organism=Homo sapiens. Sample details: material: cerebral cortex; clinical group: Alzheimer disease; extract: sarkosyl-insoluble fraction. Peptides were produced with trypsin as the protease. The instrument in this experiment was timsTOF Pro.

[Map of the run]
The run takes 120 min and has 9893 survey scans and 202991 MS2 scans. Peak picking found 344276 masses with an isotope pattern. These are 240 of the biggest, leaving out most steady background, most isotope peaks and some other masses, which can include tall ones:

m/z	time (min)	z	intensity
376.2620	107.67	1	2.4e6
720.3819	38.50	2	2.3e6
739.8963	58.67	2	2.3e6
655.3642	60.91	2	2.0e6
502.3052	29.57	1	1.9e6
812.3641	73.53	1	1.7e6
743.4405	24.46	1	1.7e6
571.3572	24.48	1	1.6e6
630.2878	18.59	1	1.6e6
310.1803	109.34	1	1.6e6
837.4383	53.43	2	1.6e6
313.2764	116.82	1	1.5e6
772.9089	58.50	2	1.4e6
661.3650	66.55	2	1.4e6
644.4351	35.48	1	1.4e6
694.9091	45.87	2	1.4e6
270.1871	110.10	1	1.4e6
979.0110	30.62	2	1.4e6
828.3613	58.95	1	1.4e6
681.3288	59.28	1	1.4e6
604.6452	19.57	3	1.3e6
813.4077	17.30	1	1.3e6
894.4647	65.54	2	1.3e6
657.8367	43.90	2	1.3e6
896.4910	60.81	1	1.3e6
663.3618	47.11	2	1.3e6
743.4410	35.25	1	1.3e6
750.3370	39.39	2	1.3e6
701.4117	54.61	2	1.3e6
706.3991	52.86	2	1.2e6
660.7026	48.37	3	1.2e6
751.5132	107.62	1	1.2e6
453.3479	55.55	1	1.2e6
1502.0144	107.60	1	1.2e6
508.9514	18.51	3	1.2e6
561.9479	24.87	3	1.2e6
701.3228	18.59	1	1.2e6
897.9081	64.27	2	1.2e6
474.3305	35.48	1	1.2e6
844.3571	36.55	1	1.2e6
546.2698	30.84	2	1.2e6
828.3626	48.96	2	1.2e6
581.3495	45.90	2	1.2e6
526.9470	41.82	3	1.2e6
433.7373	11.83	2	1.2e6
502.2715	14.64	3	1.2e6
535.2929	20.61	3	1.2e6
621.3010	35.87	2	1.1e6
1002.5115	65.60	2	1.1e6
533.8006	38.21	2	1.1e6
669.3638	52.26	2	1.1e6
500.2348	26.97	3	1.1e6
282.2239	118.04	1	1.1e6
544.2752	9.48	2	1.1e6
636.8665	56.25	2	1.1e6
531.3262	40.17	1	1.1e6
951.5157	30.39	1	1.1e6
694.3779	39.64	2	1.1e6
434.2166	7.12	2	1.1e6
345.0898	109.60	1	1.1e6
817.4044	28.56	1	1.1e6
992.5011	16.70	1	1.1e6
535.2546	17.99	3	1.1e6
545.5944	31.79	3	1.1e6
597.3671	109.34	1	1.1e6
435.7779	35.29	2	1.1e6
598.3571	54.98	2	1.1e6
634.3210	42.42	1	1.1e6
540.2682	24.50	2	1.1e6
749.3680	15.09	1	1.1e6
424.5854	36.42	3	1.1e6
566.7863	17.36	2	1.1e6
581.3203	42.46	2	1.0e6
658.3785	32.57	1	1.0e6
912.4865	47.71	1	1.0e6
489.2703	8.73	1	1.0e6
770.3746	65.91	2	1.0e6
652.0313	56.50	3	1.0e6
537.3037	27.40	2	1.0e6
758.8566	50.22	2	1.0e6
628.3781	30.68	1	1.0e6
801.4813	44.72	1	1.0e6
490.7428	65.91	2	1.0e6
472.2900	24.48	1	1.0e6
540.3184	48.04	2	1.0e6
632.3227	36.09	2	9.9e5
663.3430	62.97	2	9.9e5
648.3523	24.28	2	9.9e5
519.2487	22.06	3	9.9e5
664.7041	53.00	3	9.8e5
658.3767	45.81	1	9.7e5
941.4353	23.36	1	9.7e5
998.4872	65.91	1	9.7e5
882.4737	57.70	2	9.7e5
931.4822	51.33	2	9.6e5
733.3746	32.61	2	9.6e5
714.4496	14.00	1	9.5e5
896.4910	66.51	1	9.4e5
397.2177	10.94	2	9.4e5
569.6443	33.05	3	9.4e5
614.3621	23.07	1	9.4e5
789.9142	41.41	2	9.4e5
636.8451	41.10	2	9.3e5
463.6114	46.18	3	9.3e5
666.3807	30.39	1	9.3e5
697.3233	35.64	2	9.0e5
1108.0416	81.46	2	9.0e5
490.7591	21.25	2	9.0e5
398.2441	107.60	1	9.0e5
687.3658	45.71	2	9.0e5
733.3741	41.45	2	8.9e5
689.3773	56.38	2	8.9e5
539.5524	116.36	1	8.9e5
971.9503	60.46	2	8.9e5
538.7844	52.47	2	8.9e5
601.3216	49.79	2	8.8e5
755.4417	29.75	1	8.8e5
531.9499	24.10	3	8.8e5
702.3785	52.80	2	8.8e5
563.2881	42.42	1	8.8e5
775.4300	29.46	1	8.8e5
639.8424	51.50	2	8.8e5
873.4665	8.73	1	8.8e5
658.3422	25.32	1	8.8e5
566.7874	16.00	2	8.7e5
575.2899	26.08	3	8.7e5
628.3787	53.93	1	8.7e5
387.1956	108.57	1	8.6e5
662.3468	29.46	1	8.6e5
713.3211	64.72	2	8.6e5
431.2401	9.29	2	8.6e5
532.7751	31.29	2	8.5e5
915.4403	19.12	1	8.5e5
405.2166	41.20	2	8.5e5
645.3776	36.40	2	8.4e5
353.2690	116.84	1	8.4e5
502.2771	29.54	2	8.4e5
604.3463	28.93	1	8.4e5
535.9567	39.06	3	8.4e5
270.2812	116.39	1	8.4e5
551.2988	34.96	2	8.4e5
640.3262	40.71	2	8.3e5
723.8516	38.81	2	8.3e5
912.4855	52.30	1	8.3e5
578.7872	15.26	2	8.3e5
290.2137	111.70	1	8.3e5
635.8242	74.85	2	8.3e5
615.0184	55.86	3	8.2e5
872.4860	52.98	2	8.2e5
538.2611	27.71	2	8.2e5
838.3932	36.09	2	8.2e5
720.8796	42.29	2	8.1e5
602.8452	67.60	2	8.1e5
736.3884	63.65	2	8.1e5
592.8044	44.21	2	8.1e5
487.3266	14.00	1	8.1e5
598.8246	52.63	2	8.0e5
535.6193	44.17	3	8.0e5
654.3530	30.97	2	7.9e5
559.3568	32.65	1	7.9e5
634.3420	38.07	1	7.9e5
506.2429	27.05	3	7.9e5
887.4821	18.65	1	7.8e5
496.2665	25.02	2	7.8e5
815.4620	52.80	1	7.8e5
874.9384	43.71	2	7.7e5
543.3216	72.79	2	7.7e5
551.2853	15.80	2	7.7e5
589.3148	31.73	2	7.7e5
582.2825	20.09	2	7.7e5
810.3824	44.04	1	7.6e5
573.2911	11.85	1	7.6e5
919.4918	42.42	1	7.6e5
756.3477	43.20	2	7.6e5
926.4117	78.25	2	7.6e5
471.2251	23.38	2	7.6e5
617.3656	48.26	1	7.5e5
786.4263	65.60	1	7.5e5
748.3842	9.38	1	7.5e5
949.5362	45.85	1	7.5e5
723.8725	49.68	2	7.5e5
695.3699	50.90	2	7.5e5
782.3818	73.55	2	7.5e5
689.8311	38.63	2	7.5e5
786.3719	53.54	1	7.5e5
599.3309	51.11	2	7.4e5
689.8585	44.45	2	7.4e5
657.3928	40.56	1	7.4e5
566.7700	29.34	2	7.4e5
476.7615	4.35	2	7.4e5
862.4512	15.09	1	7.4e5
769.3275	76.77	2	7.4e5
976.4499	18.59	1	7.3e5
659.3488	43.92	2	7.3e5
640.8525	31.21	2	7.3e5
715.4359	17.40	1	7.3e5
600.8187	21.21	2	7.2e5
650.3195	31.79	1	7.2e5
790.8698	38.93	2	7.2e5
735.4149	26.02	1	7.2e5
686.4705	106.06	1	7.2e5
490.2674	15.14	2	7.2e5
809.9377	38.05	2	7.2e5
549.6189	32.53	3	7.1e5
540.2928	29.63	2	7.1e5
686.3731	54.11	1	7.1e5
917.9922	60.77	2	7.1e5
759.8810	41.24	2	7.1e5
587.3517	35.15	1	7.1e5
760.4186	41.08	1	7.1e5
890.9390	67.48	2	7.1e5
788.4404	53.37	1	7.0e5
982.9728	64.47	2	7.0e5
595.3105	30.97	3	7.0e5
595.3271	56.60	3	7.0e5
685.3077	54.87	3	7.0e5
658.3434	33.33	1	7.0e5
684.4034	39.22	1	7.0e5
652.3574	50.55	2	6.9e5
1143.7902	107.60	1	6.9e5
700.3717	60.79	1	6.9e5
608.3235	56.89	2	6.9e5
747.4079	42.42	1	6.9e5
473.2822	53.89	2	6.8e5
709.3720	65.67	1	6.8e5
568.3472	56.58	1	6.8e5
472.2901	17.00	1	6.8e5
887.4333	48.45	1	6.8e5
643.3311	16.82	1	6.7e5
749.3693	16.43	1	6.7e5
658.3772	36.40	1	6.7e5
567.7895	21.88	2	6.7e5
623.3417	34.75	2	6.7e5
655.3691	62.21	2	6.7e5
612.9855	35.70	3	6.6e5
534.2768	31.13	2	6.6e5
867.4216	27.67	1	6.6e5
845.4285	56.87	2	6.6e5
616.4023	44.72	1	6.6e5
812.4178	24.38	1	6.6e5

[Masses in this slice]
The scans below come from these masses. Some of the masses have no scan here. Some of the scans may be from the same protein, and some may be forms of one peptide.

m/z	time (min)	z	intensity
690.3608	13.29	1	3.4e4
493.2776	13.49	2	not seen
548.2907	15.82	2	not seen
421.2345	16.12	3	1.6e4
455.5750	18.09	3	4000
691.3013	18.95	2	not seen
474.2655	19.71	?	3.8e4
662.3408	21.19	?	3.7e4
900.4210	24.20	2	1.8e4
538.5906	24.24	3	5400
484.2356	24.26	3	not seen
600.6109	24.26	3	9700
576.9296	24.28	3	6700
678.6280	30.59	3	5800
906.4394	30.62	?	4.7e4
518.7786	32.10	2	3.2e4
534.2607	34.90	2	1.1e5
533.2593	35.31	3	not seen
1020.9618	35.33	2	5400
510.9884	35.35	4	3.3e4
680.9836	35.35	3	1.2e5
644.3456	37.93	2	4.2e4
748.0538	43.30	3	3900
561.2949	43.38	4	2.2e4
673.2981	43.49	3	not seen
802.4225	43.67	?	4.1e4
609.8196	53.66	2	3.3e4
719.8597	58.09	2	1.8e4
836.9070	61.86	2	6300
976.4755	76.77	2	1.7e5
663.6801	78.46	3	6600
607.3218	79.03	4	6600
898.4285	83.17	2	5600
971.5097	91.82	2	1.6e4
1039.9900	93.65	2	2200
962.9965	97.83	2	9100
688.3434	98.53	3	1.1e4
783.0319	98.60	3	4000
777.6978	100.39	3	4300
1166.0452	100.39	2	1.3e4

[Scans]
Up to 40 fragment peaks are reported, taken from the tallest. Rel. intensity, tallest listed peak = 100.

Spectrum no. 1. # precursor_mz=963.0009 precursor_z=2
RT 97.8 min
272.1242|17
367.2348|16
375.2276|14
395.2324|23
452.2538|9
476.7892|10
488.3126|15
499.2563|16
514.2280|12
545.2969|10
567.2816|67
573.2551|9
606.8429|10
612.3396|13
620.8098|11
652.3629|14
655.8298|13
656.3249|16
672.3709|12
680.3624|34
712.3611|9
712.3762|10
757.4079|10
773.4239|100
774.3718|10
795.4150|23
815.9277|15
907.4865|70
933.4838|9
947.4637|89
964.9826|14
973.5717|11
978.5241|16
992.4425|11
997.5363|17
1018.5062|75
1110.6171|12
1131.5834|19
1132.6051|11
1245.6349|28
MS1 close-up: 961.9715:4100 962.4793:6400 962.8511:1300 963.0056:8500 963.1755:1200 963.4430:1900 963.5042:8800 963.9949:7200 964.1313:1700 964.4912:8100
First choice: (pyro)-QAIVGDINIAC(pam)PGMLDLK
Estimated confidence: firm
From: Acyl-CoA-binding domain-containing protein 7 (ACBD7, Q8N6N7)
Peaks accounted for:
* 272.1242 = internal VGD
* 367.2348 = a4
* 375.2276 = y3
* 395.2324 = b4
* 452.2538 = b5
* 488.3126 = y4
* 567.2816 = b6
* 652.3629 = a7
* 680.3624 = b7
* 773.4239 = y7
* 907.4865 = b9
* 947.4637 = y8
* 978.5241 = b10
* 1018.5062 = y9
* 1131.5834 = y10
* 1245.6349 = y11

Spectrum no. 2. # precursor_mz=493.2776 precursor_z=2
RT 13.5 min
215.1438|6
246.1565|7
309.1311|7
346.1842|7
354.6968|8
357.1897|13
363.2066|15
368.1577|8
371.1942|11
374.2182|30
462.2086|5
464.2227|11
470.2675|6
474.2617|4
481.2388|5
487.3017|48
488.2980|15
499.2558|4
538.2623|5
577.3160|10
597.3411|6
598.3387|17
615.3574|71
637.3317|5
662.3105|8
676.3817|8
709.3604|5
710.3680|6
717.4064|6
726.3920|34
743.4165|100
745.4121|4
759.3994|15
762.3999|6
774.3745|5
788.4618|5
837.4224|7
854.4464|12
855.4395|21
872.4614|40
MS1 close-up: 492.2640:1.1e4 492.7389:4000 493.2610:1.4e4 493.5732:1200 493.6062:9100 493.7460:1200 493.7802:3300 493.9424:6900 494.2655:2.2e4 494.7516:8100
First choice: LEQQIQAR
Estimated confidence: firm
From: Spectrin alpha chain, non-erythrocytic 1 (SPTAN1, Q13813)
Peaks accounted for:
* 246.1565 = y2
* 357.1897 = y3-NH3
* 371.1942 = b3
* 374.2182 = y3
* 470.2675 = y4-NH3
* 481.2388 = b4-H2O
* 487.3017 = y4
* 499.2558 = b4
* 598.3387 = y5-NH3
* 615.3574 = y5
* 726.3920 = y6-NH3
* 743.4165 = y6
* 854.4464 = y7-H2O
* 855.4395 = y7-NH3
* 872.4614 = y7

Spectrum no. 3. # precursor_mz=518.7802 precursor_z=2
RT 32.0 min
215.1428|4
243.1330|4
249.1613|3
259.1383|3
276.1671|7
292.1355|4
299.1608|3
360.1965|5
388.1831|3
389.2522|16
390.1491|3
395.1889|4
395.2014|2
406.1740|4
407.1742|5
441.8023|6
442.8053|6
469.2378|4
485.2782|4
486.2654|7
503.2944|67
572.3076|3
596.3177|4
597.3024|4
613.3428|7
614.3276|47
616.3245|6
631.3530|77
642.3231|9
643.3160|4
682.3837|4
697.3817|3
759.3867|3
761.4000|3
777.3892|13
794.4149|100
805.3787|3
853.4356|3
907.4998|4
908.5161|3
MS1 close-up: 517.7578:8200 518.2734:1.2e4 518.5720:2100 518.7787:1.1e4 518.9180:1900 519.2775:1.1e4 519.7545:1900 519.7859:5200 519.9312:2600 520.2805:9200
First choice: ELYQNLTR
Estimated confidence: firm
From: Spectrin alpha chain, non-erythrocytic 1 (SPTAN1, Q13813)
Peaks accounted for:
* 243.1330 = b2
* 259.1383 = y2-NH3
* 276.1671 = y2
* 388.1831 = b3-H2O
* 389.2522 = y3
* 406.1740 = internal YQN
* 486.2654 = y4-NH3
* 503.2944 = y4
* 613.3428 = y5-H2O
* 614.3276 = y5-NH3
* 631.3530 = y5
* 777.3892 = y6-NH3
* 794.4149 = y6
* 907.4998 = y7

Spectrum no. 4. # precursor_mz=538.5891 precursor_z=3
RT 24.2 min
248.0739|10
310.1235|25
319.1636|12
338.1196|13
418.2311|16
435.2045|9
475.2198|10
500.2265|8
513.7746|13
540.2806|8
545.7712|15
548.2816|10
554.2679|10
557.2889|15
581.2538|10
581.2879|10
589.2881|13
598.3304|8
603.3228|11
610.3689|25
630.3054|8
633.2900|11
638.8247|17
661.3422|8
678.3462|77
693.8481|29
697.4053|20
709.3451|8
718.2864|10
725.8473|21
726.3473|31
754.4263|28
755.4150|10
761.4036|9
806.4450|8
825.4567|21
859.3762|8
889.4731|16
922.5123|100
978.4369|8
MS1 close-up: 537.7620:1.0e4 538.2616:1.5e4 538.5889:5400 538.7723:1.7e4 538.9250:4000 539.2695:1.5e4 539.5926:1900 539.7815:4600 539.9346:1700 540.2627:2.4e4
First choice: YC(pam)VSHM(ox)KPYVDGK
Estimated confidence: good
From: Spectrin alpha chain, non-erythrocytic 1 (SPTAN1, Q13813)
Peaks accounted for:
* 310.1235 = a2
* 319.1636 = y3
* 338.1196 = b2
* 418.2311 = y4
* 475.2198 = internal PYVD
* 500.2265 = internal SHM(ox)K
* 513.7746 = y9-CH4SO++
* 545.7712 = y9++
* 557.2889 = y10-CH4SO++
* 581.2879 = y5
* 589.2881 = y10++
* 630.3054 = y11-NH3++
* 638.8247 = y11++
* 678.3462 = y6
* 693.8481 = y12-CH4SO++
* 725.8473 = y12++
* 726.3473 = y12++ isotope
* 806.4450 = y7

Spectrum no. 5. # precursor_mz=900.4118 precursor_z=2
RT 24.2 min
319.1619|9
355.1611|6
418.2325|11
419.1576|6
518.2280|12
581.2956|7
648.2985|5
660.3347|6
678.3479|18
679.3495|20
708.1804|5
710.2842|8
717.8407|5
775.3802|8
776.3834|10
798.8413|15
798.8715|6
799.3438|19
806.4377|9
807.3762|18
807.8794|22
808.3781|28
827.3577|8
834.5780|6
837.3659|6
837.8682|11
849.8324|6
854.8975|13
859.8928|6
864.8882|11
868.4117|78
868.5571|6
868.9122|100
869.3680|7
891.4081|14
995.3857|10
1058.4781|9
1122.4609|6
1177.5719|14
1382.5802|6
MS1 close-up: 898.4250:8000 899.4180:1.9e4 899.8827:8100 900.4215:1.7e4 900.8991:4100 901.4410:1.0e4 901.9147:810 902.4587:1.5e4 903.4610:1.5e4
Against scan 4, the neutral mass is about 186.06 Da heavier. The peaks in common include that scan's y3, y4, y5, y6 and y7.
First choice: ADYC(pam)VSHM(ox)KPYVDGK
Estimated confidence: firm
From: Spectrin alpha chain, non-erythrocytic 1 (SPTAN1, Q13813)
Peaks accounted for:
* 319.1619 = y3
* 418.2325 = y4
* 581.2956 = y5
* 660.3347 = y6-H2O
* 678.3479 = y6
* 710.2842 = b6
* 775.3802 = y13-CH4SO++
* 798.8413 = b13++
* 798.8715 = y13-NH3++
* 799.3438 = b13++ isotope
* 806.4377 = y7
* 807.3762 = y13++
* 807.8794 = y13++ isotope
* 808.3781 = y13++ 2nd isotope
* 827.3577 = b14++
* 864.8882 = y14++
* 868.4117 = prec-CH4SO++
* 868.9122 = prec-CH4SO++ isotope
* 891.4081 = prec-H2O++
* 1058.4781 = b9-CH4SO
* 1122.4609 = b9
* 1177.5719 = y10
* 1382.5802 = b11

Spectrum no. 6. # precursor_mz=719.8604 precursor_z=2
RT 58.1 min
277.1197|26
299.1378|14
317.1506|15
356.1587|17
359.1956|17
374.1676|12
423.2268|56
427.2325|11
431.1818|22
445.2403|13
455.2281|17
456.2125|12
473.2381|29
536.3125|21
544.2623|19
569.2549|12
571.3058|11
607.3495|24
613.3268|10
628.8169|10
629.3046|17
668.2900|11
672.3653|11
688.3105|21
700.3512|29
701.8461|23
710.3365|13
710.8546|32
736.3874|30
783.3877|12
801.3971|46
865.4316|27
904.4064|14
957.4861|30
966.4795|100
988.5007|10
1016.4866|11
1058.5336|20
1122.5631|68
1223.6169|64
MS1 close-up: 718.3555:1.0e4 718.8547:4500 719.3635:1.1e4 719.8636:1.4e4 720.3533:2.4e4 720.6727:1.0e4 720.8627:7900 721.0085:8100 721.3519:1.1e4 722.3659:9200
First choice: NTTGVTEEALKEF
Estimated confidence: firm
From: Spectrin alpha chain, non-erythrocytic 1 (SPTAN1, Q13813)
Peaks accounted for:
* 277.1197 = y2-H2O
* 299.1378 = b3-H2O
* 317.1506 = b3
* 356.1587 = b4-H2O
* 359.1956 = internal TTGV
* 374.1676 = b4
* 423.2268 = y3
* 445.2403 = a5
* 455.2281 = b5-H2O
* 456.2125 = b5-NH3
* 473.2381 = b5
* 536.3125 = y4
* 607.3495 = y5
* 710.8546 = prec-H2O++
* 736.3874 = y6
* 865.4316 = y7
* 966.4795 = y8
* 988.5007 = a10
* 1016.4866 = b10
* 1122.5631 = y10
* 1223.6169 = y11

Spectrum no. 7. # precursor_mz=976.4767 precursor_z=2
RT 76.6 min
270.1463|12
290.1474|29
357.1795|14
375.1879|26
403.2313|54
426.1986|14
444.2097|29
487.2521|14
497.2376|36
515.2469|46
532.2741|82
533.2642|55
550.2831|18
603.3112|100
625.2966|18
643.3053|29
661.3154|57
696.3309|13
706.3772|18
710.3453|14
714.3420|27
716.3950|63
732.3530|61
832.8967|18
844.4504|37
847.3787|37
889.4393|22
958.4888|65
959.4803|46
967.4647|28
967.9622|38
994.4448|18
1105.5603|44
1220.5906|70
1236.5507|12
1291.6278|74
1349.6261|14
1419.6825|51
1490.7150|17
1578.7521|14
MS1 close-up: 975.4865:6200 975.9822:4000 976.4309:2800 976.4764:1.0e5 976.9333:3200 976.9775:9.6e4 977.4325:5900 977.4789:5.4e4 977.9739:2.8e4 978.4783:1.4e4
First choice: SSLSSAQADFNQLAELDR
Estimated confidence: firm
From: Spectrin alpha chain, non-erythrocytic 1 (SPTAN1, Q13813)
Peaks accounted for:
* 270.1463 = b3-H2O
* 290.1474 = y2
* 357.1795 = b4-H2O
* 375.1879 = b4
* 403.2313 = y3
* 444.2097 = b5-H2O
* 515.2469 = b6-H2O
* 532.2741 = y4
* 533.2642 = b6
* 603.3112 = y5
* 643.3053 = b7-H2O
* 661.3154 = b7
* 710.3453 = y12++
* 714.3420 = b8-H2O
* 716.3950 = y6
* 732.3530 = b8
* 832.8967 = y15++
* 844.4504 = y7
* 847.3787 = b9
* 889.4393 = y16++
* 958.4888 = y8
* 967.4647 = prec-H2O++
* 967.9622 = prec-NH3++
* 994.4448 = b10
* 1105.5603 = y9
* 1220.5906 = y10
* 1236.5507 = b12
* 1291.6278 = y11
* 1349.6261 = b13
* 1419.6825 = y12
* 1490.7150 = y13

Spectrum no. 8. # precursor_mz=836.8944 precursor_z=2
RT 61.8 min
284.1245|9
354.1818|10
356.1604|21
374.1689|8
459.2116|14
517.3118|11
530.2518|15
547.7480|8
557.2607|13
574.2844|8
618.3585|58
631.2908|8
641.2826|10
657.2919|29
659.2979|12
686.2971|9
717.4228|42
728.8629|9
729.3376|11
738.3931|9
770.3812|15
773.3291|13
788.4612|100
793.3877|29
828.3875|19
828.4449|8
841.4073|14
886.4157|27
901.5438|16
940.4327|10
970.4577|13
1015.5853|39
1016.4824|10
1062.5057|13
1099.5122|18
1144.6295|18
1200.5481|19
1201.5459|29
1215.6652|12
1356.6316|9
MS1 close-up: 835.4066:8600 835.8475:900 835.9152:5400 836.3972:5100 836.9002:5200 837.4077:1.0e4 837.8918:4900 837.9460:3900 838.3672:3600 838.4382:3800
Compared with scan 6, the neutral mass is about 234.07 Da heavier. Recurring here: that scan's b4 and b10. Shifted by that mass: scan 6's y3 to 657.2919 (y5 here), y4 to 770.3812 (y6 here), y5 to 841.4073 (y7 here), y6 to 970.4577 (y8 here), y7 to 1099.5122 (y9 here).
First choice: NTTGVTEEALKEFSM(ox)
Estimated confidence: firm
From: Spectrin alpha chain, non-erythrocytic 1 (SPTAN1, Q13813)
Peaks accounted for:
* 356.1604 = b4-H2O
* 374.1689 = b4
* 459.2116 = internal VTEE
* 557.2607 = b6-NH3
* 574.2844 = b6
* 657.2919 = y5
* 686.2971 = b7-NH3
* 729.3376 = y13++
* 770.3812 = y6
* 828.3875 = prec-NH3++
* 841.4073 = y7
* 970.4577 = y8
* 1016.4824 = b10
* 1099.5122 = y9
* 1200.5481 = y10
* 1356.6316 = y12

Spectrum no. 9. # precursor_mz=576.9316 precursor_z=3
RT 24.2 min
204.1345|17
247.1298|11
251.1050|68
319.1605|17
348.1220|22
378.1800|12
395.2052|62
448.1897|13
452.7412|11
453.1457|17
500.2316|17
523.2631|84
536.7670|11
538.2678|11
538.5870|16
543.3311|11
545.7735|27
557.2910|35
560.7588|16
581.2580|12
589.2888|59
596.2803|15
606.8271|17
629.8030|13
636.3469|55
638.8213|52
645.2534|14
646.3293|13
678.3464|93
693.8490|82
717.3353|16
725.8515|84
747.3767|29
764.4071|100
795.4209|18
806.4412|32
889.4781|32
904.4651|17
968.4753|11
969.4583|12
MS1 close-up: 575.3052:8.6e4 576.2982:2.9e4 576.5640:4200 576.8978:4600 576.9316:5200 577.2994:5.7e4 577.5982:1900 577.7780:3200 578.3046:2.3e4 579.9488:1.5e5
Against scan 5, the neutral mass is about 71.04 Da lighter. Recurring here: that scan's y3, y6 and y7.
First choice: DYC(pam)VSHM(ox)KPYVDGK
Estimated confidence: good
From: Spectrin alpha chain, non-erythrocytic 1 (SPTAN1, Q13813)
Peaks accounted for:
* 204.1345 = y2
* 251.1050 = a2
* 319.1605 = y3
* 453.1457 = b3
* 500.2316 = internal SHM(ox)K
* 536.7670 = y9-H2O++
* 538.5870 = y13+++
* 545.7735 = y9++
* 557.2910 = y10-CH4SO++
* 589.2888 = y10++
* 606.8271 = y11-CH4SO++
* 638.8213 = y11++
* 678.3464 = y6
* 693.8490 = y12-CH4SO++
* 717.3353 = y12-NH3++
* 725.8515 = y12++
* 806.4412 = y7
* 889.4781 = y8-CH4SO

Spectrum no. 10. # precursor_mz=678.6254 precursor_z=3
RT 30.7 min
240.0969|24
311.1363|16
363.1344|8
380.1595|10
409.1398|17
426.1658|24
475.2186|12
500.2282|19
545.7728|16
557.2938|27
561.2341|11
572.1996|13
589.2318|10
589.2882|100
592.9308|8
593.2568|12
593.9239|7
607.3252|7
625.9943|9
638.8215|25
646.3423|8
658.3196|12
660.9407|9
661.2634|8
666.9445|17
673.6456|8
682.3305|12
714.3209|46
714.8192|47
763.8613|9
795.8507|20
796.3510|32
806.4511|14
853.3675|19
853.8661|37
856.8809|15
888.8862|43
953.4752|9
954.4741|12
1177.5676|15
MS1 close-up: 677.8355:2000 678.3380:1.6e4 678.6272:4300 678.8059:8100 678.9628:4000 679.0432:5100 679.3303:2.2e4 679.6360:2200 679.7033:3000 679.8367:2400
Relative to scan 9, the neutral mass is about 305.08 Da heavier. Shared peaks include that scan's y7, y9++, y10++ and y11++.
First choice: EQADYC(triox)VSHM(ox)KPYVDGK
Estimated confidence: good
From: Spectrin alpha chain, non-erythrocytic 1 (SPTAN1, Q13813)
Peaks accounted for:
* 240.0969 = b2-H2O
* 311.1363 = b3-H2O
* 426.1658 = b4-H2O
* 475.2186 = internal PYVD
* 500.2282 = internal SHM(ox)K
* 545.7728 = y9++
* 589.2318 = b5-H2O
* 589.2882 = y10++
* 638.8215 = y11++
* 714.3209 = y12++
* 714.8192 = y12++ isotope
* 795.8507 = y13++
* 796.3510 = y13++ isotope
* 806.4511 = y7
* 853.3675 = y14++
* 853.8661 = y14++ isotope
* 856.8809 = y15-CH4SO++
* 888.8862 = y15++
* 953.4752 = y8
* 1177.5676 = y10

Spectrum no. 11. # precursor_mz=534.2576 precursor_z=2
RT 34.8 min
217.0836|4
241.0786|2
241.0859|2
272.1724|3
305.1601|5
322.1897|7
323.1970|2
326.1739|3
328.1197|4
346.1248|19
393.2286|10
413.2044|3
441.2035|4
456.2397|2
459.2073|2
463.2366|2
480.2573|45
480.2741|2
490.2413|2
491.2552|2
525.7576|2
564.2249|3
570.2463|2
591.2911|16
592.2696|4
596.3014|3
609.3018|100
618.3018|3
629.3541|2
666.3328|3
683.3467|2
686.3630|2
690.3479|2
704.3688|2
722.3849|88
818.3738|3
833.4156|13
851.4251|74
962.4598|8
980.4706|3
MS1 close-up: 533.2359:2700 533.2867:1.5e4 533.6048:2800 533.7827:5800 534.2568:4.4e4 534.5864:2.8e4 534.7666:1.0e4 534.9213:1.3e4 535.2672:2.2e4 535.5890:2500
First choice: SEEIESAFR
Estimated confidence: firm
From: Spectrin alpha chain, non-erythrocytic 1 (SPTAN1, Q13813)
Peaks accounted for:
* 217.0836 = b2
* 305.1601 = y2-NH3
* 322.1897 = y2
* 328.1197 = b3-H2O
* 346.1248 = b3
* 393.2286 = y3
* 441.2035 = b4-H2O
* 459.2073 = b4
* 463.2366 = y4-NH3
* 480.2573 = y4
* 570.2463 = b5-H2O
* 591.2911 = y5-H2O
* 592.2696 = y5-NH3
* 609.3018 = y5
* 704.3688 = y6-H2O
* 722.3849 = y6
* 833.4156 = y7-H2O
* 851.4251 = y7
* 962.4598 = y8-H2O
* 980.4706 = y8

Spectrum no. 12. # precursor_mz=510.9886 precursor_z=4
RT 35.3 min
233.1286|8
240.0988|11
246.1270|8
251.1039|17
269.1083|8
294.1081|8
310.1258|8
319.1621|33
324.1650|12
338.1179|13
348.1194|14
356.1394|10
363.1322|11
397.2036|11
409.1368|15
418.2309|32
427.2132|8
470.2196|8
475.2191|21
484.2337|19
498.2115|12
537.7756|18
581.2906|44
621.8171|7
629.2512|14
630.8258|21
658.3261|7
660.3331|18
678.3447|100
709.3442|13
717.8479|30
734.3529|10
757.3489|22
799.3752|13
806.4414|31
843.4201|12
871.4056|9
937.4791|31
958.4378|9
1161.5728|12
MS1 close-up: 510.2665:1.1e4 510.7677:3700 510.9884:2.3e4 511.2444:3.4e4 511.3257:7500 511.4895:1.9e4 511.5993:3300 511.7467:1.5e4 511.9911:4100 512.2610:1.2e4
Compared with scan 10, this peptide measures about 7.07 Da heavier. Recurring here: scan 10's y7. Shifted by that mass, divided by the ion's charge: that scan's y12++ to 717.8479, y13++ to 799.3752.
First choice: EQADYC(pam)VSHMKPYVDGK
Estimated confidence: firm
From: Spectrin alpha chain, non-erythrocytic 1 (SPTAN1, Q13813)
Peaks accounted for:
* 240.0988 = b2-H2O
* 269.1083 = internal HM
* 319.1621 = y3
* 324.1650 = internal VSH
* 338.1179 = internal YC(pam)
* 356.1394 = internal SHM
* 397.2036 = internal HMK
* 418.2309 = y4
* 475.2191 = internal PYVD
* 484.2337 = internal SHMK
* 498.2115 = internal C(pam)VSH
* 537.7756 = y9++
* 581.2906 = y5
* 621.8171 = y11-H2O++
* 630.8258 = y11++
* 660.3331 = y6-H2O
* 678.3447 = y6
* 709.3442 = y12-NH3++
* 717.8479 = y12++
* 799.3752 = y13++
* 806.4414 = y7
* 937.4791 = y8
* 1161.5728 = y10

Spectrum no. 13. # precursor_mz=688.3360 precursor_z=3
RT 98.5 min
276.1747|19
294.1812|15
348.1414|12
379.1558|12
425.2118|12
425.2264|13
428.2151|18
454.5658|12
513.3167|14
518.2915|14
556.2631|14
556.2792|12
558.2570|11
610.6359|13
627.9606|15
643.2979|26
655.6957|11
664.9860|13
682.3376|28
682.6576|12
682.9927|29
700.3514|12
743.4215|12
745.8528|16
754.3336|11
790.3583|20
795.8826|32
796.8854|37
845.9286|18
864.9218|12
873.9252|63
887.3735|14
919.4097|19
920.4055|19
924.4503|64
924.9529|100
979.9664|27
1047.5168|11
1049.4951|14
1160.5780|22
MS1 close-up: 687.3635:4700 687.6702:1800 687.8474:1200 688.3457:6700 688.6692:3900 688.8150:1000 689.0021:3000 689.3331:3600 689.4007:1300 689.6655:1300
Compared with scan 8, this peptide measures about 390.21 Da heavier. Shifted by that mass, divided by the ion's charge: that scan's y5 to 1047.5168 (y8 here), y6 to 1160.5780 (y9 here), y13++ to 924.4503 (y16++ here).
First choice: NTTGVTEEALKEFSMMFK
Estimated confidence: firm
From: Spectrin alpha chain, non-erythrocytic 1 (SPTAN1, Q13813)
Peaks accounted for:
* 294.1812 = y2
* 425.2264 = y3
* 556.2631 = y4
* 556.2792 = b6-H2O
* 643.2979 = y5
* 682.3376 = prec-H2O+++
* 682.6576 = prec-NH3+++
* 682.9927 = prec-NH3+++ isotope
* 745.8528 = b14-NH3++
* 790.3583 = y6
* 795.8826 = y13++
* 864.9218 = y15-H2O++
* 873.9252 = y15++
* 919.4097 = y7
* 920.4055 = y7 isotope
* 924.4503 = y16++
* 924.9529 = y16++ isotope
* 1047.5168 = y8
* 1160.5780 = y9

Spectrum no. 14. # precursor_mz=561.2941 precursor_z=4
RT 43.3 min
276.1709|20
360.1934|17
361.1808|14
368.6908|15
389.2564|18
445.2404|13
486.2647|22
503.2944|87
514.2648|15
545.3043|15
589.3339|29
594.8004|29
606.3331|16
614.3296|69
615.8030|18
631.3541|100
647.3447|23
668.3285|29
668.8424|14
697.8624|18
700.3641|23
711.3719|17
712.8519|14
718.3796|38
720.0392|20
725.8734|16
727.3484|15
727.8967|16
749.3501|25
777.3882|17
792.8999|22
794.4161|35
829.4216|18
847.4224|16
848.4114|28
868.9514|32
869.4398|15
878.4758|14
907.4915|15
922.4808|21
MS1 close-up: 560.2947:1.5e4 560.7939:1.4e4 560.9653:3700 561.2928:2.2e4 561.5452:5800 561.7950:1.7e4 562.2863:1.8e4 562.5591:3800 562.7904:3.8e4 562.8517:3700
Compared with scan 3, the neutral mass is about 1205.60 Da heavier. Shared peaks include that scan's y2, y3, y4, y5, y6 and y7.
First choice: SSEGKPYVTKEELYQNLTR
Estimated confidence: firm
From: Spectrin alpha chain, non-erythrocytic 1 (SPTAN1, Q13813)
Peaks accounted for:
* 276.1709 = y2
* 360.1934 = internal PYV
* 389.2564 = y3
* 445.2404 = y7-H2O++
* 486.2647 = y4-NH3
* 503.2944 = y4
* 589.3339 = internal PYVTK
* 594.8004 = b11-H2O++
* 614.3296 = y5-NH3
* 631.3541 = y5
* 647.3447 = y10++
* 668.3285 = b12++
* 697.8624 = y11++
* 718.3796 = internal PYVTKE
* 749.3501 = b7
* 777.3882 = y6-NH3
* 794.4161 = y6
* 848.4114 = b8
* 868.9514 = y14-NH3++
* 907.4915 = y7

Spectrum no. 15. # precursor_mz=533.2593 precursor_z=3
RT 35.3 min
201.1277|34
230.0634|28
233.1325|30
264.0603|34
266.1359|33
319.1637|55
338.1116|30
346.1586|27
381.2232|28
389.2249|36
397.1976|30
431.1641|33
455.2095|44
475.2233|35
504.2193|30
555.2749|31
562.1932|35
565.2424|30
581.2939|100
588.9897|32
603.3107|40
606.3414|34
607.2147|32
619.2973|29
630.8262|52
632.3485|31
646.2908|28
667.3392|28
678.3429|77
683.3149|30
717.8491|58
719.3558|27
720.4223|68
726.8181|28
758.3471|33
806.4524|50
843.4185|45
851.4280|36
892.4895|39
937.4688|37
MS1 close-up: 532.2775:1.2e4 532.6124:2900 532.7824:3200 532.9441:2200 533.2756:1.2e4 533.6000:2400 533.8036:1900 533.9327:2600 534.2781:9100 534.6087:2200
Relative to scan 4, this peptide measures about 15.99 Da lighter. Recurring here: that scan's b2, y3, y5, y6 and y7. Moved by the same mass, divided by the ion's charge: that scan's y11++ to 630.8262, y12++ to 717.8491.
First choice: YC(pam)VSHMKPYVDGK
Estimated confidence: firm
From: Spectrin alpha chain, non-erythrocytic 1 (SPTAN1, Q13813)
Peaks accounted for:
* 319.1637 = y3
* 338.1116 = b2
* 455.2095 = internal VSHM
* 475.2233 = internal PYVD
* 581.2939 = y5
* 630.8262 = y11++
* 678.3429 = y6
* 717.8491 = y12++
* 806.4524 = y7
* 937.4688 = y8

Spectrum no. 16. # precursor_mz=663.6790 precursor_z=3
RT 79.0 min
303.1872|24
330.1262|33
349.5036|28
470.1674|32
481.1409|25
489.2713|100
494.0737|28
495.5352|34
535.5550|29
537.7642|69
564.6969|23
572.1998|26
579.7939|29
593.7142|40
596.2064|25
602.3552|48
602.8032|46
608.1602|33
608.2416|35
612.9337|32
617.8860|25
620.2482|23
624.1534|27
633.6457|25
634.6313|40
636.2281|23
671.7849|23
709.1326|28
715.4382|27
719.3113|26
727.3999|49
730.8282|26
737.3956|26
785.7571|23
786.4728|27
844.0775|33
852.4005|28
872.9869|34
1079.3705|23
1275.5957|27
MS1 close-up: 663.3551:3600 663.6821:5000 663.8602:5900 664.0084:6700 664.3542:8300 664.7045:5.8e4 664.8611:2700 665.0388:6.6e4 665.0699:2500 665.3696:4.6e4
First choice: KIEDLGAAM(ox)EEALILDNK
Estimated confidence: good
From: Spectrin alpha chain, non-erythrocytic 1 (SPTAN1, Q13813)
Peaks accounted for:
* 489.2713 = y4
* 537.7642 = b10++
* 602.3552 = y5
* 715.4382 = y6
* 727.3999 = b7
* 786.4728 = y7

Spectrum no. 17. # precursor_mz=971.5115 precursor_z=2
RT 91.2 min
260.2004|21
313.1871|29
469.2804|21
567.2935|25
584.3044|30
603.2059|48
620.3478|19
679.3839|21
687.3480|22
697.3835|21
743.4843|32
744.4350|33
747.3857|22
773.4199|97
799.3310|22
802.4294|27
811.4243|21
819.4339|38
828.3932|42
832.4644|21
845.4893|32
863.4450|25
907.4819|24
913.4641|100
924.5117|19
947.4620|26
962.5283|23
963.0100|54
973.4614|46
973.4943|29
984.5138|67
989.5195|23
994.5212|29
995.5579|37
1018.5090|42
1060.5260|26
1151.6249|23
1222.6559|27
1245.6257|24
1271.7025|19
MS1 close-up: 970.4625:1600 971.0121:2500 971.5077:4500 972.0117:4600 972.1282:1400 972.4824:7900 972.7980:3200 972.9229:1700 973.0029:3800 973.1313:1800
Relative to scan 1, the neutral mass is about 17.02 Da heavier. The peaks in common include that scan's y7, y8, y9 and y11. Moved by the same mass: scan 1's b5 to 469.2804, b6 to 584.3044, b7 to 697.3835, b9 to 924.5117, b10 to 995.5579.
First choice: QAIVGDINIAC(pam)PGMLDLK
Estimated confidence: firm
From: Acyl-CoA-binding domain-containing protein 7 (ACBD7, Q8N6N7)
Peaks accounted for:
* 260.2004 = y2
* 313.1871 = b3
* 469.2804 = b5
* 584.3044 = b6
* 679.3839 = b7-H2O
* 697.3835 = b7
* 773.4199 = y7
* 811.4243 = b8
* 863.4450 = y16-NH3++
* 907.4819 = y17++
* 924.5117 = b9
* 947.4620 = y8
* 963.0100 = prec-NH3++
* 995.5579 = b10
* 1018.5090 = y9
* 1245.6257 = y11

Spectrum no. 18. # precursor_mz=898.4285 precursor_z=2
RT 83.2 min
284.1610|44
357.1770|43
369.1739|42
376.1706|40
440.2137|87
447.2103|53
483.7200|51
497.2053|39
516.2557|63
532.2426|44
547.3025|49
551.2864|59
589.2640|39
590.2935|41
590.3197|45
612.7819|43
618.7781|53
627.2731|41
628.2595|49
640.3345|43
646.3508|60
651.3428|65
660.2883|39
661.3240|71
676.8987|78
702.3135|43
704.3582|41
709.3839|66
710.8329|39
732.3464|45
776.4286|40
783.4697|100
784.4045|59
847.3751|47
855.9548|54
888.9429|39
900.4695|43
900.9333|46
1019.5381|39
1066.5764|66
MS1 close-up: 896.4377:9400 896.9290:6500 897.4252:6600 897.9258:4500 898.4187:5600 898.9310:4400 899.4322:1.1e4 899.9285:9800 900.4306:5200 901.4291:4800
Relative to scan 7, the neutral mass is about 156.10 Da lighter. Shared peaks include scan 7's b7, b8 and b9. Shifted by that mass: that scan's y4 to 376.1706 (y3 here), y5 to 447.2103 (y4 here).
First choice: SSLSSAQADFNQLAELD
Estimated confidence: good
From: Spectrin alpha chain, non-erythrocytic 1 (SPTAN1, Q13813)
Peaks accounted for:
* 357.1770 = b4-H2O
* 376.1706 = y3
* 447.2103 = y4
* 661.3240 = b7
* 704.3582 = a8
* 732.3464 = b8
* 847.3751 = b9

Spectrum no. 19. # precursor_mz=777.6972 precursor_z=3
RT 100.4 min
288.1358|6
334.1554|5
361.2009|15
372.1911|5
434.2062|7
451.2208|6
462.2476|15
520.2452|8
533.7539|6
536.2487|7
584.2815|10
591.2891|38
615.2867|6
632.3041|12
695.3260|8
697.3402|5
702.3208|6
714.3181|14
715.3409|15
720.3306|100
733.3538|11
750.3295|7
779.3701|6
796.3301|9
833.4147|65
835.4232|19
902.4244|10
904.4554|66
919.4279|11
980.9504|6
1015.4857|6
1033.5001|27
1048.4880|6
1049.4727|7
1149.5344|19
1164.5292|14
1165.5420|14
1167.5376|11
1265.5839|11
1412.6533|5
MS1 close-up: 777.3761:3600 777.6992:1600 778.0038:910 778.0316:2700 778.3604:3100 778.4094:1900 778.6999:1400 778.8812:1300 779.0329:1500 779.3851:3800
First choice: VASNPYTWFTMEALEETWR
Estimated confidence: firm
From: Spectrin alpha chain, non-erythrocytic 1 (SPTAN1, Q13813)
Peaks accounted for:
* 288.1358 = internal TW
* 334.1554 = internal WF
* 361.2009 = y2
* 372.1911 = b4
* 462.2476 = y3
* 536.2487 = internal TWFT
* 591.2891 = y4
* 615.2867 = b6-NH3
* 632.3041 = b6
* 702.3208 = y5-H2O
* 715.3409 = b7-H2O
* 720.3306 = y5
* 733.3538 = b7
* 833.4147 = y6
* 904.4554 = y7
* 919.4279 = b8
* 1015.4857 = y8-H2O
* 1033.5001 = y8
* 1048.4880 = b9-H2O
* 1049.4727 = b9-NH3
* 1149.5344 = b10-H2O
* 1164.5292 = y9
* 1165.5420 = y9 isotope
* 1167.5376 = b10
* 1265.5839 = y10
* 1412.6533 = y11

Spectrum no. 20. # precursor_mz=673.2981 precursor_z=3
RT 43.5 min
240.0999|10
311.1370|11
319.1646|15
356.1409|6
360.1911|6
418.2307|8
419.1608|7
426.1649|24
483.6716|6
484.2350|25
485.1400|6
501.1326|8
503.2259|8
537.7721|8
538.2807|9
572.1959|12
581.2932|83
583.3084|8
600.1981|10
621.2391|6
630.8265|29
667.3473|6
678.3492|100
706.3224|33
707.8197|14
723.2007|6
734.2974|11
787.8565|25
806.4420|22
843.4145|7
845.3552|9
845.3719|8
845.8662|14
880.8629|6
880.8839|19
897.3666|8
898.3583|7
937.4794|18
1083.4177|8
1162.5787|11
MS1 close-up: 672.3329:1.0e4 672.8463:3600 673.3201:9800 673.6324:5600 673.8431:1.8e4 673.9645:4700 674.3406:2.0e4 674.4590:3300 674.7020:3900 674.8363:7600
Relative to scan 10, the neutral mass is about 15.98 Da lighter. Recurring here: that scan's y7. Moved by the same mass, divided by the ion's charge: that scan's y8 to 937.4794, y9++ to 537.7721, y11++ to 630.8265, y12++ to 706.3224, y13++ to 787.8565.
First choice: EQADYC(triox)VSHMKPYVDGK
Estimated confidence: good
From: Spectrin alpha chain, non-erythrocytic 1 (SPTAN1, Q13813)
Peaks accounted for:
* 240.0999 = b2-H2O
* 311.1370 = b3-H2O
* 319.1646 = y3
* 356.1409 = internal SHM
* 360.1911 = internal PYV
* 418.2307 = y4
* 426.1649 = b4-H2O
* 484.2350 = internal SHMK
* 501.1326 = internal ADYC(triox)
* 537.7721 = y9++
* 581.2932 = y5
* 630.8265 = y11++
* 678.3492 = y6
* 706.3224 = y12++
* 787.8565 = y13++
* 806.4420 = y7
* 845.3719 = y14++
* 845.8662 = y14++ isotope
* 880.8839 = y15++
* 937.4794 = y8

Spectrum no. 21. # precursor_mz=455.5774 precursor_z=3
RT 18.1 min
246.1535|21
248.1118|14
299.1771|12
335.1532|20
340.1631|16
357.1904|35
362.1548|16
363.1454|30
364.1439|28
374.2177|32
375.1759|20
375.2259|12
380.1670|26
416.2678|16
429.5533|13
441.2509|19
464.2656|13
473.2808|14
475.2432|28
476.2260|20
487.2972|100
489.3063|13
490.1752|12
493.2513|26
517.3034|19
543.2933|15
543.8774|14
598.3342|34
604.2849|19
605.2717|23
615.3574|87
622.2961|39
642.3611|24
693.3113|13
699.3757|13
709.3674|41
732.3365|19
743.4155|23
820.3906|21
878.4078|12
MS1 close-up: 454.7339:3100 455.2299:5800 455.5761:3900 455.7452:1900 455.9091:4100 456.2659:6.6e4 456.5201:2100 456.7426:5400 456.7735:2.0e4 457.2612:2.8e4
Compared with scan 2, this peptide measures about 379.17 Da heavier. Shared peaks include that scan's y2, y3, y4, y5 and y6. Shifted by that mass: scan 2's b4 to 878.4078 (b7 here).
First choice: QHNLEQQIQAR
Estimated confidence: firm
From: Spectrin alpha chain, non-erythrocytic 1 (SPTAN1, Q13813)
Peaks accounted for:
* 246.1535 = y2
* 248.1118 = b2-H2O
* 357.1904 = y3-NH3
* 362.1548 = b3-H2O
* 363.1454 = b3-NH3
* 374.2177 = y3
* 380.1670 = b3
* 475.2432 = b4-H2O
* 476.2260 = b4-NH3
* 487.2972 = y4
* 493.2513 = b4
* 598.3342 = y5-NH3
* 604.2849 = b5-H2O
* 605.2717 = b5-NH3
* 615.3574 = y5
* 622.2961 = b5
* 732.3365 = b6-H2O
* 743.4155 = y6
* 878.4078 = b7

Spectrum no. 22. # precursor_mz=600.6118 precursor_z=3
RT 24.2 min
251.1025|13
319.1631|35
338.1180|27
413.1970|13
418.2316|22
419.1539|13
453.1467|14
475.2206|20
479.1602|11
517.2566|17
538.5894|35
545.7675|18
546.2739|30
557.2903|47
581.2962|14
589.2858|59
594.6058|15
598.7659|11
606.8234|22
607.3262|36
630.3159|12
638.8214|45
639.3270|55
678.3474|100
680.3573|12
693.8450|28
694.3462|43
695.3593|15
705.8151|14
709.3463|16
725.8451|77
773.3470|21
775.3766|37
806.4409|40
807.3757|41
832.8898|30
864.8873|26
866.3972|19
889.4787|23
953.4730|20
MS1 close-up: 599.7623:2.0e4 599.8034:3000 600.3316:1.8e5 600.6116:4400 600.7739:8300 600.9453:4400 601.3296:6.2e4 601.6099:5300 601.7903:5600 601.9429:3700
The same neutral mass as scan 5, at another charge and at about the same time. Shared peaks include that scan's y3, y4, y5, y6, y7, y13++ and y14++.
First choice: ADYC(pam)VSHM(ox)KPYVDGK
Estimated confidence: firm
From: Spectrin alpha chain, non-erythrocytic 1 (SPTAN1, Q13813)
Peaks accounted for:
* 319.1631 = y3
* 338.1180 = internal YC(pam)
* 413.1970 = internal HM(ox)K
* 418.2316 = y4
* 453.1467 = internal DYC(pam)
* 475.2206 = internal PYVD
* 538.5894 = y13+++
* 545.7675 = y9++
* 557.2903 = y10-CH4SO++
* 581.2962 = y5
* 589.2858 = y10++
* 594.6058 = prec-H2O+++
* 606.8234 = y11-CH4SO++
* 630.3159 = y11-NH3++
* 638.8214 = y11++
* 639.3270 = y11++ isotope
* 678.3474 = y6
* 693.8450 = y12-CH4SO++
* 694.3462 = y12-CH4SO++ isotope
* 725.8451 = y12++
* 775.3766 = y13-CH4SO++
* 806.4409 = y7
* 807.3757 = y13++
* 832.8898 = y14-CH4SO++
* 864.8873 = y14++
* 889.4787 = y8-CH4SO
* 953.4730 = y8

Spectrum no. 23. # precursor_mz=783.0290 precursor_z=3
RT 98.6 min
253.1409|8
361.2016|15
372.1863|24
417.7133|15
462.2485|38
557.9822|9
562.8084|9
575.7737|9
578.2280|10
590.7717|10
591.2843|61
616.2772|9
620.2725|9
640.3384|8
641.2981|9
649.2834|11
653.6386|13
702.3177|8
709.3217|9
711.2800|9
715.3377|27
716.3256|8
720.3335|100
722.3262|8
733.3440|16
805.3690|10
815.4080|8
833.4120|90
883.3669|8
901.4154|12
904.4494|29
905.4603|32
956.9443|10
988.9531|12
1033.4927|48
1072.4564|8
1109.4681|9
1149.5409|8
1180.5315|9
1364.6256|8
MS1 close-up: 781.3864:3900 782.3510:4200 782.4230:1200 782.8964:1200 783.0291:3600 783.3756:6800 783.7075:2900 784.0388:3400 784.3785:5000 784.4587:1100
Against scan 19, this peptide measures about 16.00 Da heavier. Recurring here: that scan's b7, y2, y3, y4, y5, y6, y7 and y8. Shifted by that mass: scan 19's y9 to 1180.5315.
First choice: VASNPYTWFTM(ox)EALEETWR
Estimated confidence: firm
From: Spectrin alpha chain, non-erythrocytic 1 (SPTAN1, Q13813)
Peaks accounted for:
* 361.2016 = y2
* 372.1863 = b4
* 462.2485 = y3
* 590.7717 = y9++
* 591.2843 = y4
* 641.2981 = y10++
* 702.3177 = y5-H2O
* 715.3377 = b7-H2O
* 716.3256 = b7-NH3
* 720.3335 = y5
* 733.3440 = b7
* 815.4080 = y6-H2O
* 833.4120 = y6
* 901.4154 = b8-H2O
* 904.4494 = y7
* 905.4603 = y7 isotope
* 1033.4927 = y8
* 1149.5409 = b10-H2O
* 1180.5315 = y9

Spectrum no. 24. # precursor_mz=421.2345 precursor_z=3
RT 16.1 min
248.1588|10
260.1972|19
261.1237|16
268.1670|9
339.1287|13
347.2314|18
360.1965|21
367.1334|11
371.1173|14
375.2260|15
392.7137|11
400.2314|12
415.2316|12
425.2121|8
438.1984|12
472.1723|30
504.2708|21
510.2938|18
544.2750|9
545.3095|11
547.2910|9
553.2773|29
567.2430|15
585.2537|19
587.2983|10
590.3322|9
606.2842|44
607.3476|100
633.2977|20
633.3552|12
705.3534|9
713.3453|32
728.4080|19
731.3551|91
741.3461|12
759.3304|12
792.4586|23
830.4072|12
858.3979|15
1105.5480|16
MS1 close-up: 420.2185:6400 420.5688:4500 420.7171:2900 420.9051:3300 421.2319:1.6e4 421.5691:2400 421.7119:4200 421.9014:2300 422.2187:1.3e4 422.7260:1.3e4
First choice: ALS(-h2o)SEGKPYVTK
Estimated confidence: speculative
Runners-up: ALSS(-h2o)EGKPYVTK, speculative; ALSSE(-h2o)GKPYVTK, speculative
Same sequence; the site is what is uncertain.
From: Spectrin alpha chain, non-erythrocytic 1 (SPTAN1, Q13813), if the peptide is right
Peaks accounted for, assuming the first:
* 248.1588 = y2
* 347.2314 = y3
* 415.2316 = prec-H2O+++
* 510.2938 = y4
* 607.3476 = y5
* 792.4586 = y7

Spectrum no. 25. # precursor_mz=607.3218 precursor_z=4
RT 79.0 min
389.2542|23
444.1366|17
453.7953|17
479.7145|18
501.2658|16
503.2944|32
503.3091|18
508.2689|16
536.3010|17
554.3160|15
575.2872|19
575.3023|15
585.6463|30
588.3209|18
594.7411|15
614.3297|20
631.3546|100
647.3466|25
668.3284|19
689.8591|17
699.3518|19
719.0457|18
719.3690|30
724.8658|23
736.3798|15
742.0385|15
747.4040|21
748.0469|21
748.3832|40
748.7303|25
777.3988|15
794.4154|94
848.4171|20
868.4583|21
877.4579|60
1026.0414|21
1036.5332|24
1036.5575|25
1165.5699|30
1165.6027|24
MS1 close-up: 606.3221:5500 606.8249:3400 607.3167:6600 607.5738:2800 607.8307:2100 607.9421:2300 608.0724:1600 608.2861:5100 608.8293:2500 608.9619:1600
Against scan 14, this peptide measures about 184.11 Da heavier. The peaks in common include scan 14's y3, y4, y5, y6 and y10++.
First choice: ALSSEGKPYVTKEELYQNLTR
Estimated confidence: firm
From: Spectrin alpha chain, non-erythrocytic 1 (SPTAN1, Q13813)
Peaks accounted for:
* 389.2542 = y3
* 503.2944 = y4
* 614.3297 = y5-NH3
* 631.3546 = y5
* 647.3466 = y10++
* 719.0457 = y18+++
* 747.4040 = y12++
* 748.0469 = y19+++
* 748.3832 = y19+++ isotope
* 777.3988 = y6-NH3
* 794.4154 = y6
* 868.4583 = y14-H2O++
* 877.4579 = y14++
* 1026.0414 = y17-NH3++
* 1036.5332 = y8
* 1165.5699 = y9

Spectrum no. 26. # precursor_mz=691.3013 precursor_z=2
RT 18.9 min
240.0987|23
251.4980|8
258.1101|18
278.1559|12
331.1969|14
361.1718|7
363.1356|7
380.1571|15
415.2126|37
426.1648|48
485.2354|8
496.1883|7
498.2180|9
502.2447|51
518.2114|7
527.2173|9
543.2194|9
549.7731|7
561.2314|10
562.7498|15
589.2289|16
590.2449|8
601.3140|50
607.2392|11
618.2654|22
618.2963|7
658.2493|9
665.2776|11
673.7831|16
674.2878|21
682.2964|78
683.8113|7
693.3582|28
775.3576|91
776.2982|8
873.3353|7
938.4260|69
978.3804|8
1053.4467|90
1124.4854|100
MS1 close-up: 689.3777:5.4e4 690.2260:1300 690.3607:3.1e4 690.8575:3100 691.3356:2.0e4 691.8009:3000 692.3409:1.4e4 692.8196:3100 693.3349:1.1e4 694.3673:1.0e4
First choice: EQADYC(pam)VSHMK
Estimated confidence: firm
From: Spectrin alpha chain, non-erythrocytic 1 (SPTAN1, Q13813)
Peaks accounted for:
* 240.0987 = b2-H2O
* 258.1101 = b2
* 278.1559 = y2
* 415.2126 = y3
* 426.1648 = b4-H2O
* 498.2180 = internal C(pam)VSH
* 502.2447 = y4
* 562.7498 = y9++
* 589.2289 = b5-H2O
* 601.3140 = y5
* 607.2392 = b5
* 618.2654 = y10-NH3++
* 682.2964 = prec-H2O++
* 775.3576 = y6
* 938.4260 = y7
* 1053.4467 = y8
* 1124.4854 = y9

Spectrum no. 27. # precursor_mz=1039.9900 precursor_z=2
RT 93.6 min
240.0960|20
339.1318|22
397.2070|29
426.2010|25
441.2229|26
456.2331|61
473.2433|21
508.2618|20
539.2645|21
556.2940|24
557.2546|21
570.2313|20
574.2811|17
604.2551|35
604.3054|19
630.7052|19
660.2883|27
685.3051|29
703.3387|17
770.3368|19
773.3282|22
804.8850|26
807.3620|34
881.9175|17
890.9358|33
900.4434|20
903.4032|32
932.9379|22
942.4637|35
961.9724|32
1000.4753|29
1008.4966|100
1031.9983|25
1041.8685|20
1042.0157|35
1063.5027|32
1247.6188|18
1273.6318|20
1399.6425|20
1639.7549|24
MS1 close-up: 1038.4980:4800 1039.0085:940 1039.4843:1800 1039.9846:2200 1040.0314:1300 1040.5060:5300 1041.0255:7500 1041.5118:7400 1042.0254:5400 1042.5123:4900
Against scan 8, this peptide measures about 406.19 Da heavier. Shared peaks include scan 8's b6. Moved by the same mass: scan 8's y5 to 1063.5027 (y8 here), y7 to 1247.6188 (y10 here).
First choice: NTTGVTEEALKEFSMM(ox)FK
Estimated confidence: fair
Runners-up: NTTGVTEEALKEFSM(ox)MFK, speculative
Same sequence; the site is what is uncertain.
From: Spectrin alpha chain, non-erythrocytic 1 (SPTAN1, Q13813)
Peaks accounted for, assuming the first:
* 441.2229 = y3
* 473.2433 = b5
* 508.2618 = y4-CH4SO
* 557.2546 = b6-NH3
* 574.2811 = b6
* 685.3051 = b7-H2O
* 703.3387 = b7
* 881.9175 = y15++
* 903.4032 = b9
* 1063.5027 = y8
* 1247.6188 = y10
* 1273.6318 = b12

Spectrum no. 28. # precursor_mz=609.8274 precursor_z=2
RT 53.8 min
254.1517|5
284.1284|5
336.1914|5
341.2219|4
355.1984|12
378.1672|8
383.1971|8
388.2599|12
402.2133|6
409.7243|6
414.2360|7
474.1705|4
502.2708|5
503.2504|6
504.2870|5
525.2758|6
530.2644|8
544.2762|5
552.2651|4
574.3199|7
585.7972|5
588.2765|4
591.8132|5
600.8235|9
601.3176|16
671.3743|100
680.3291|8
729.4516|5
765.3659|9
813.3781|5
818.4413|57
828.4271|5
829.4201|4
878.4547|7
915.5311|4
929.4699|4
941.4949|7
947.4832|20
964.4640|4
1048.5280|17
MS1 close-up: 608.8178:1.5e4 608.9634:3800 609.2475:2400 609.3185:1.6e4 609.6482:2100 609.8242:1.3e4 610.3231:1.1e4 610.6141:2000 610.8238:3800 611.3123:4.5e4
First choice: GLTEFPADLQK
Estimated confidence: firm
From: Leucine-rich repeat-containing protein 57 (LRRC57, Q8N9N7)
Peaks accounted for:
* 254.1517 = b3-H2O
* 336.1914 = y6++
* 378.1672 = internal TEF
* 383.1971 = b4-H2O
* 388.2599 = y3
* 409.7243 = y7++
* 530.2644 = b5-H2O
* 574.3199 = y5
* 600.8235 = prec-H2O++
* 671.3743 = y6
* 813.3781 = b8-H2O
* 818.4413 = y7
* 929.4699 = y8-H2O
* 947.4832 = y8
* 1048.5280 = y9

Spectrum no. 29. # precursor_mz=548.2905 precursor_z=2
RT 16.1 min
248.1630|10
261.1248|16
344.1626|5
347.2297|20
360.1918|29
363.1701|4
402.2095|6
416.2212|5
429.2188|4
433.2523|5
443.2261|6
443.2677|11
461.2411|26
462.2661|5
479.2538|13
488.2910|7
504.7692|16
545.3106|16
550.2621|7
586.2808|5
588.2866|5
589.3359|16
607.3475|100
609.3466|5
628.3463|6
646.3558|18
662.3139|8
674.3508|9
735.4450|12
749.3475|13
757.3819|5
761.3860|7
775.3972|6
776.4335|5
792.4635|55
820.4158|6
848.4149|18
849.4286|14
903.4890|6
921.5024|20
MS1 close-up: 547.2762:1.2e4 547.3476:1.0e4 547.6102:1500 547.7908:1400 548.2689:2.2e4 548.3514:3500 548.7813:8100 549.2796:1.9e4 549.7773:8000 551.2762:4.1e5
First choice: SSEGKPYVTK
Estimated confidence: firm
From: Spectrin alpha chain, non-erythrocytic 1 (SPTAN1, Q13813)
Peaks accounted for:
* 248.1630 = y2
* 261.1248 = internal PY
* 347.2297 = y3
* 360.1918 = internal PYV
* 461.2411 = internal PYVT
* 488.2910 = internal KPYV
* 504.7692 = y9++
* 586.2808 = b6
* 589.3359 = y5-H2O
* 607.3475 = y5
* 735.4450 = y6
* 749.3475 = b7
* 792.4635 = y7
* 820.4158 = a8
* 848.4149 = b8
* 903.4890 = y8-H2O
* 921.5024 = y8

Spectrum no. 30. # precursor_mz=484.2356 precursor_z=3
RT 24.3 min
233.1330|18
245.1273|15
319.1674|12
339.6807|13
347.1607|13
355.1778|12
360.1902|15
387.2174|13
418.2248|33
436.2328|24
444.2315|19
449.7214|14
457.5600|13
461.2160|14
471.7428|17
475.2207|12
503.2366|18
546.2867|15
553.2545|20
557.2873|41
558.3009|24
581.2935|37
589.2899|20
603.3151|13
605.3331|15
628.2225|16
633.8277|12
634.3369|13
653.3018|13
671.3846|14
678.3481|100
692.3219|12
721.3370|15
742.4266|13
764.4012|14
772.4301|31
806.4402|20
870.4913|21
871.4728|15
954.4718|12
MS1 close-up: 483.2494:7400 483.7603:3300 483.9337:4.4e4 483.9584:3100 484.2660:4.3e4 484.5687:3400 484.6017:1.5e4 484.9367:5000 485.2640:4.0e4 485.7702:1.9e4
Relative to scan 4, this peptide measures about 163.06 Da lighter. Shared peaks include scan 4's y3, y4, y5, y6, y7 and y10++.
First choice: C(pam)VSHM(ox)KPYVDGK
Estimated confidence: good
From: Spectrin alpha chain, non-erythrocytic 1 (SPTAN1, Q13813)
Peaks accounted for:
* 319.1674 = y3
* 339.6807 = y6++
* 360.1902 = internal PYV
* 418.2248 = y4
* 475.2207 = internal PYVD
* 557.2873 = y10-CH4SO++
* 581.2935 = y5
* 589.2899 = y10++
* 678.3481 = y6
* 806.4402 = y7

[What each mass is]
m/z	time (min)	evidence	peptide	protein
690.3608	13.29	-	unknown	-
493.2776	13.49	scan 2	LEQQIQAR	SPTAN1
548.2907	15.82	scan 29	SSEGKPYVTK	SPTAN1
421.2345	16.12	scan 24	ALS(-h2o)SEGKPYVTK (only a guess)	SPTAN1, if the peptide is right
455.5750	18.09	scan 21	QHNLEQQIQAR	SPTAN1
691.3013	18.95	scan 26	EQADYC(pam)VSHMK	SPTAN1
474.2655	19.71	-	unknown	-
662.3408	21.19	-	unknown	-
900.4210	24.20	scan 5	ADYC(pam)VSHM(ox)KPYVDGK	SPTAN1
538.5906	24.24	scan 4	YC(pam)VSHM(ox)KPYVDGK	SPTAN1
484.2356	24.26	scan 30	C(pam)VSHM(ox)KPYVDGK	SPTAN1
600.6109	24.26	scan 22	ADYC(pam)VSHM(ox)KPYVDGK	SPTAN1
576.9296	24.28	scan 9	DYC(pam)VSHM(ox)KPYVDGK	SPTAN1
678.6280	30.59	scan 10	EQADYC(triox)VSHM(ox)KPYVDGK	SPTAN1
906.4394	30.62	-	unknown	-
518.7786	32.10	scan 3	ELYQNLTR	SPTAN1
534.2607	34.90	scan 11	SEEIESAFR	SPTAN1
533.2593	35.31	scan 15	YC(pam)VSHMKPYVDGK	SPTAN1
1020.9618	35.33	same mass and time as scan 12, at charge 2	EQADYC(pam)VSHMKPYVDGK	SPTAN1
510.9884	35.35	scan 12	EQADYC(pam)VSHMKPYVDGK	SPTAN1
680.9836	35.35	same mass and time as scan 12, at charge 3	EQADYC(pam)VSHMKPYVDGK	SPTAN1
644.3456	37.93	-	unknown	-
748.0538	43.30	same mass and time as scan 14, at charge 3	SSEGKPYVTKEELYQNLTR	SPTAN1
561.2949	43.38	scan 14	SSEGKPYVTKEELYQNLTR	SPTAN1
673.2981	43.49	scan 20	EQADYC(triox)VSHMKPYVDGK	SPTAN1
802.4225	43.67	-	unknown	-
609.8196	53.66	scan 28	GLTEFPADLQK	LRRC57
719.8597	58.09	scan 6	NTTGVTEEALKEF	SPTAN1
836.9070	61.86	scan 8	NTTGVTEEALKEFSM(ox)	SPTAN1
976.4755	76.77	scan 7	SSLSSAQADFNQLAELDR	SPTAN1
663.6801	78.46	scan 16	KIEDLGAAM(ox)EEALILDNK	SPTAN1
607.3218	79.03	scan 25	ALSSEGKPYVTKEELYQNLTR	SPTAN1
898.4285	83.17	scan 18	SSLSSAQADFNQLAELD	SPTAN1
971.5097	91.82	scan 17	QAIVGDINIAC(pam)PGMLDLK	ACBD7
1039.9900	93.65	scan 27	NTTGVTEEALKEFSMM(ox)FK (site uncertain)	SPTAN1
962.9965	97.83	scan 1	(pyro)-QAIVGDINIAC(pam)PGMLDLK	ACBD7
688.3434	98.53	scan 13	NTTGVTEEALKEFSMMFK	SPTAN1
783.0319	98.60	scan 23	VASNPYTWFTM(ox)EALEETWR	SPTAN1
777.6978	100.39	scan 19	VASNPYTWFTMEALEETWR	SPTAN1
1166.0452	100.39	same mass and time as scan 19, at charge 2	VASNPYTWFTMEALEETWR	SPTAN1

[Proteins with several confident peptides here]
- Scans 2, 3, 4, 5, 6, 7, 8, 9, 10, 11, 12, 13, 14, 15, 16, 18, 19, 20, 21, 22, 23, 25, 26, 27, 29 and 30: 20 peptides of Spectrin alpha chain, non-erythrocytic 1 (SPTAN1, Q13813). These scans cover residues 2138-2155, 2162-2180, 2264-2281, 2305-2333 and 2406-2452 of its 2472 residues. Scan 24 may belong here too.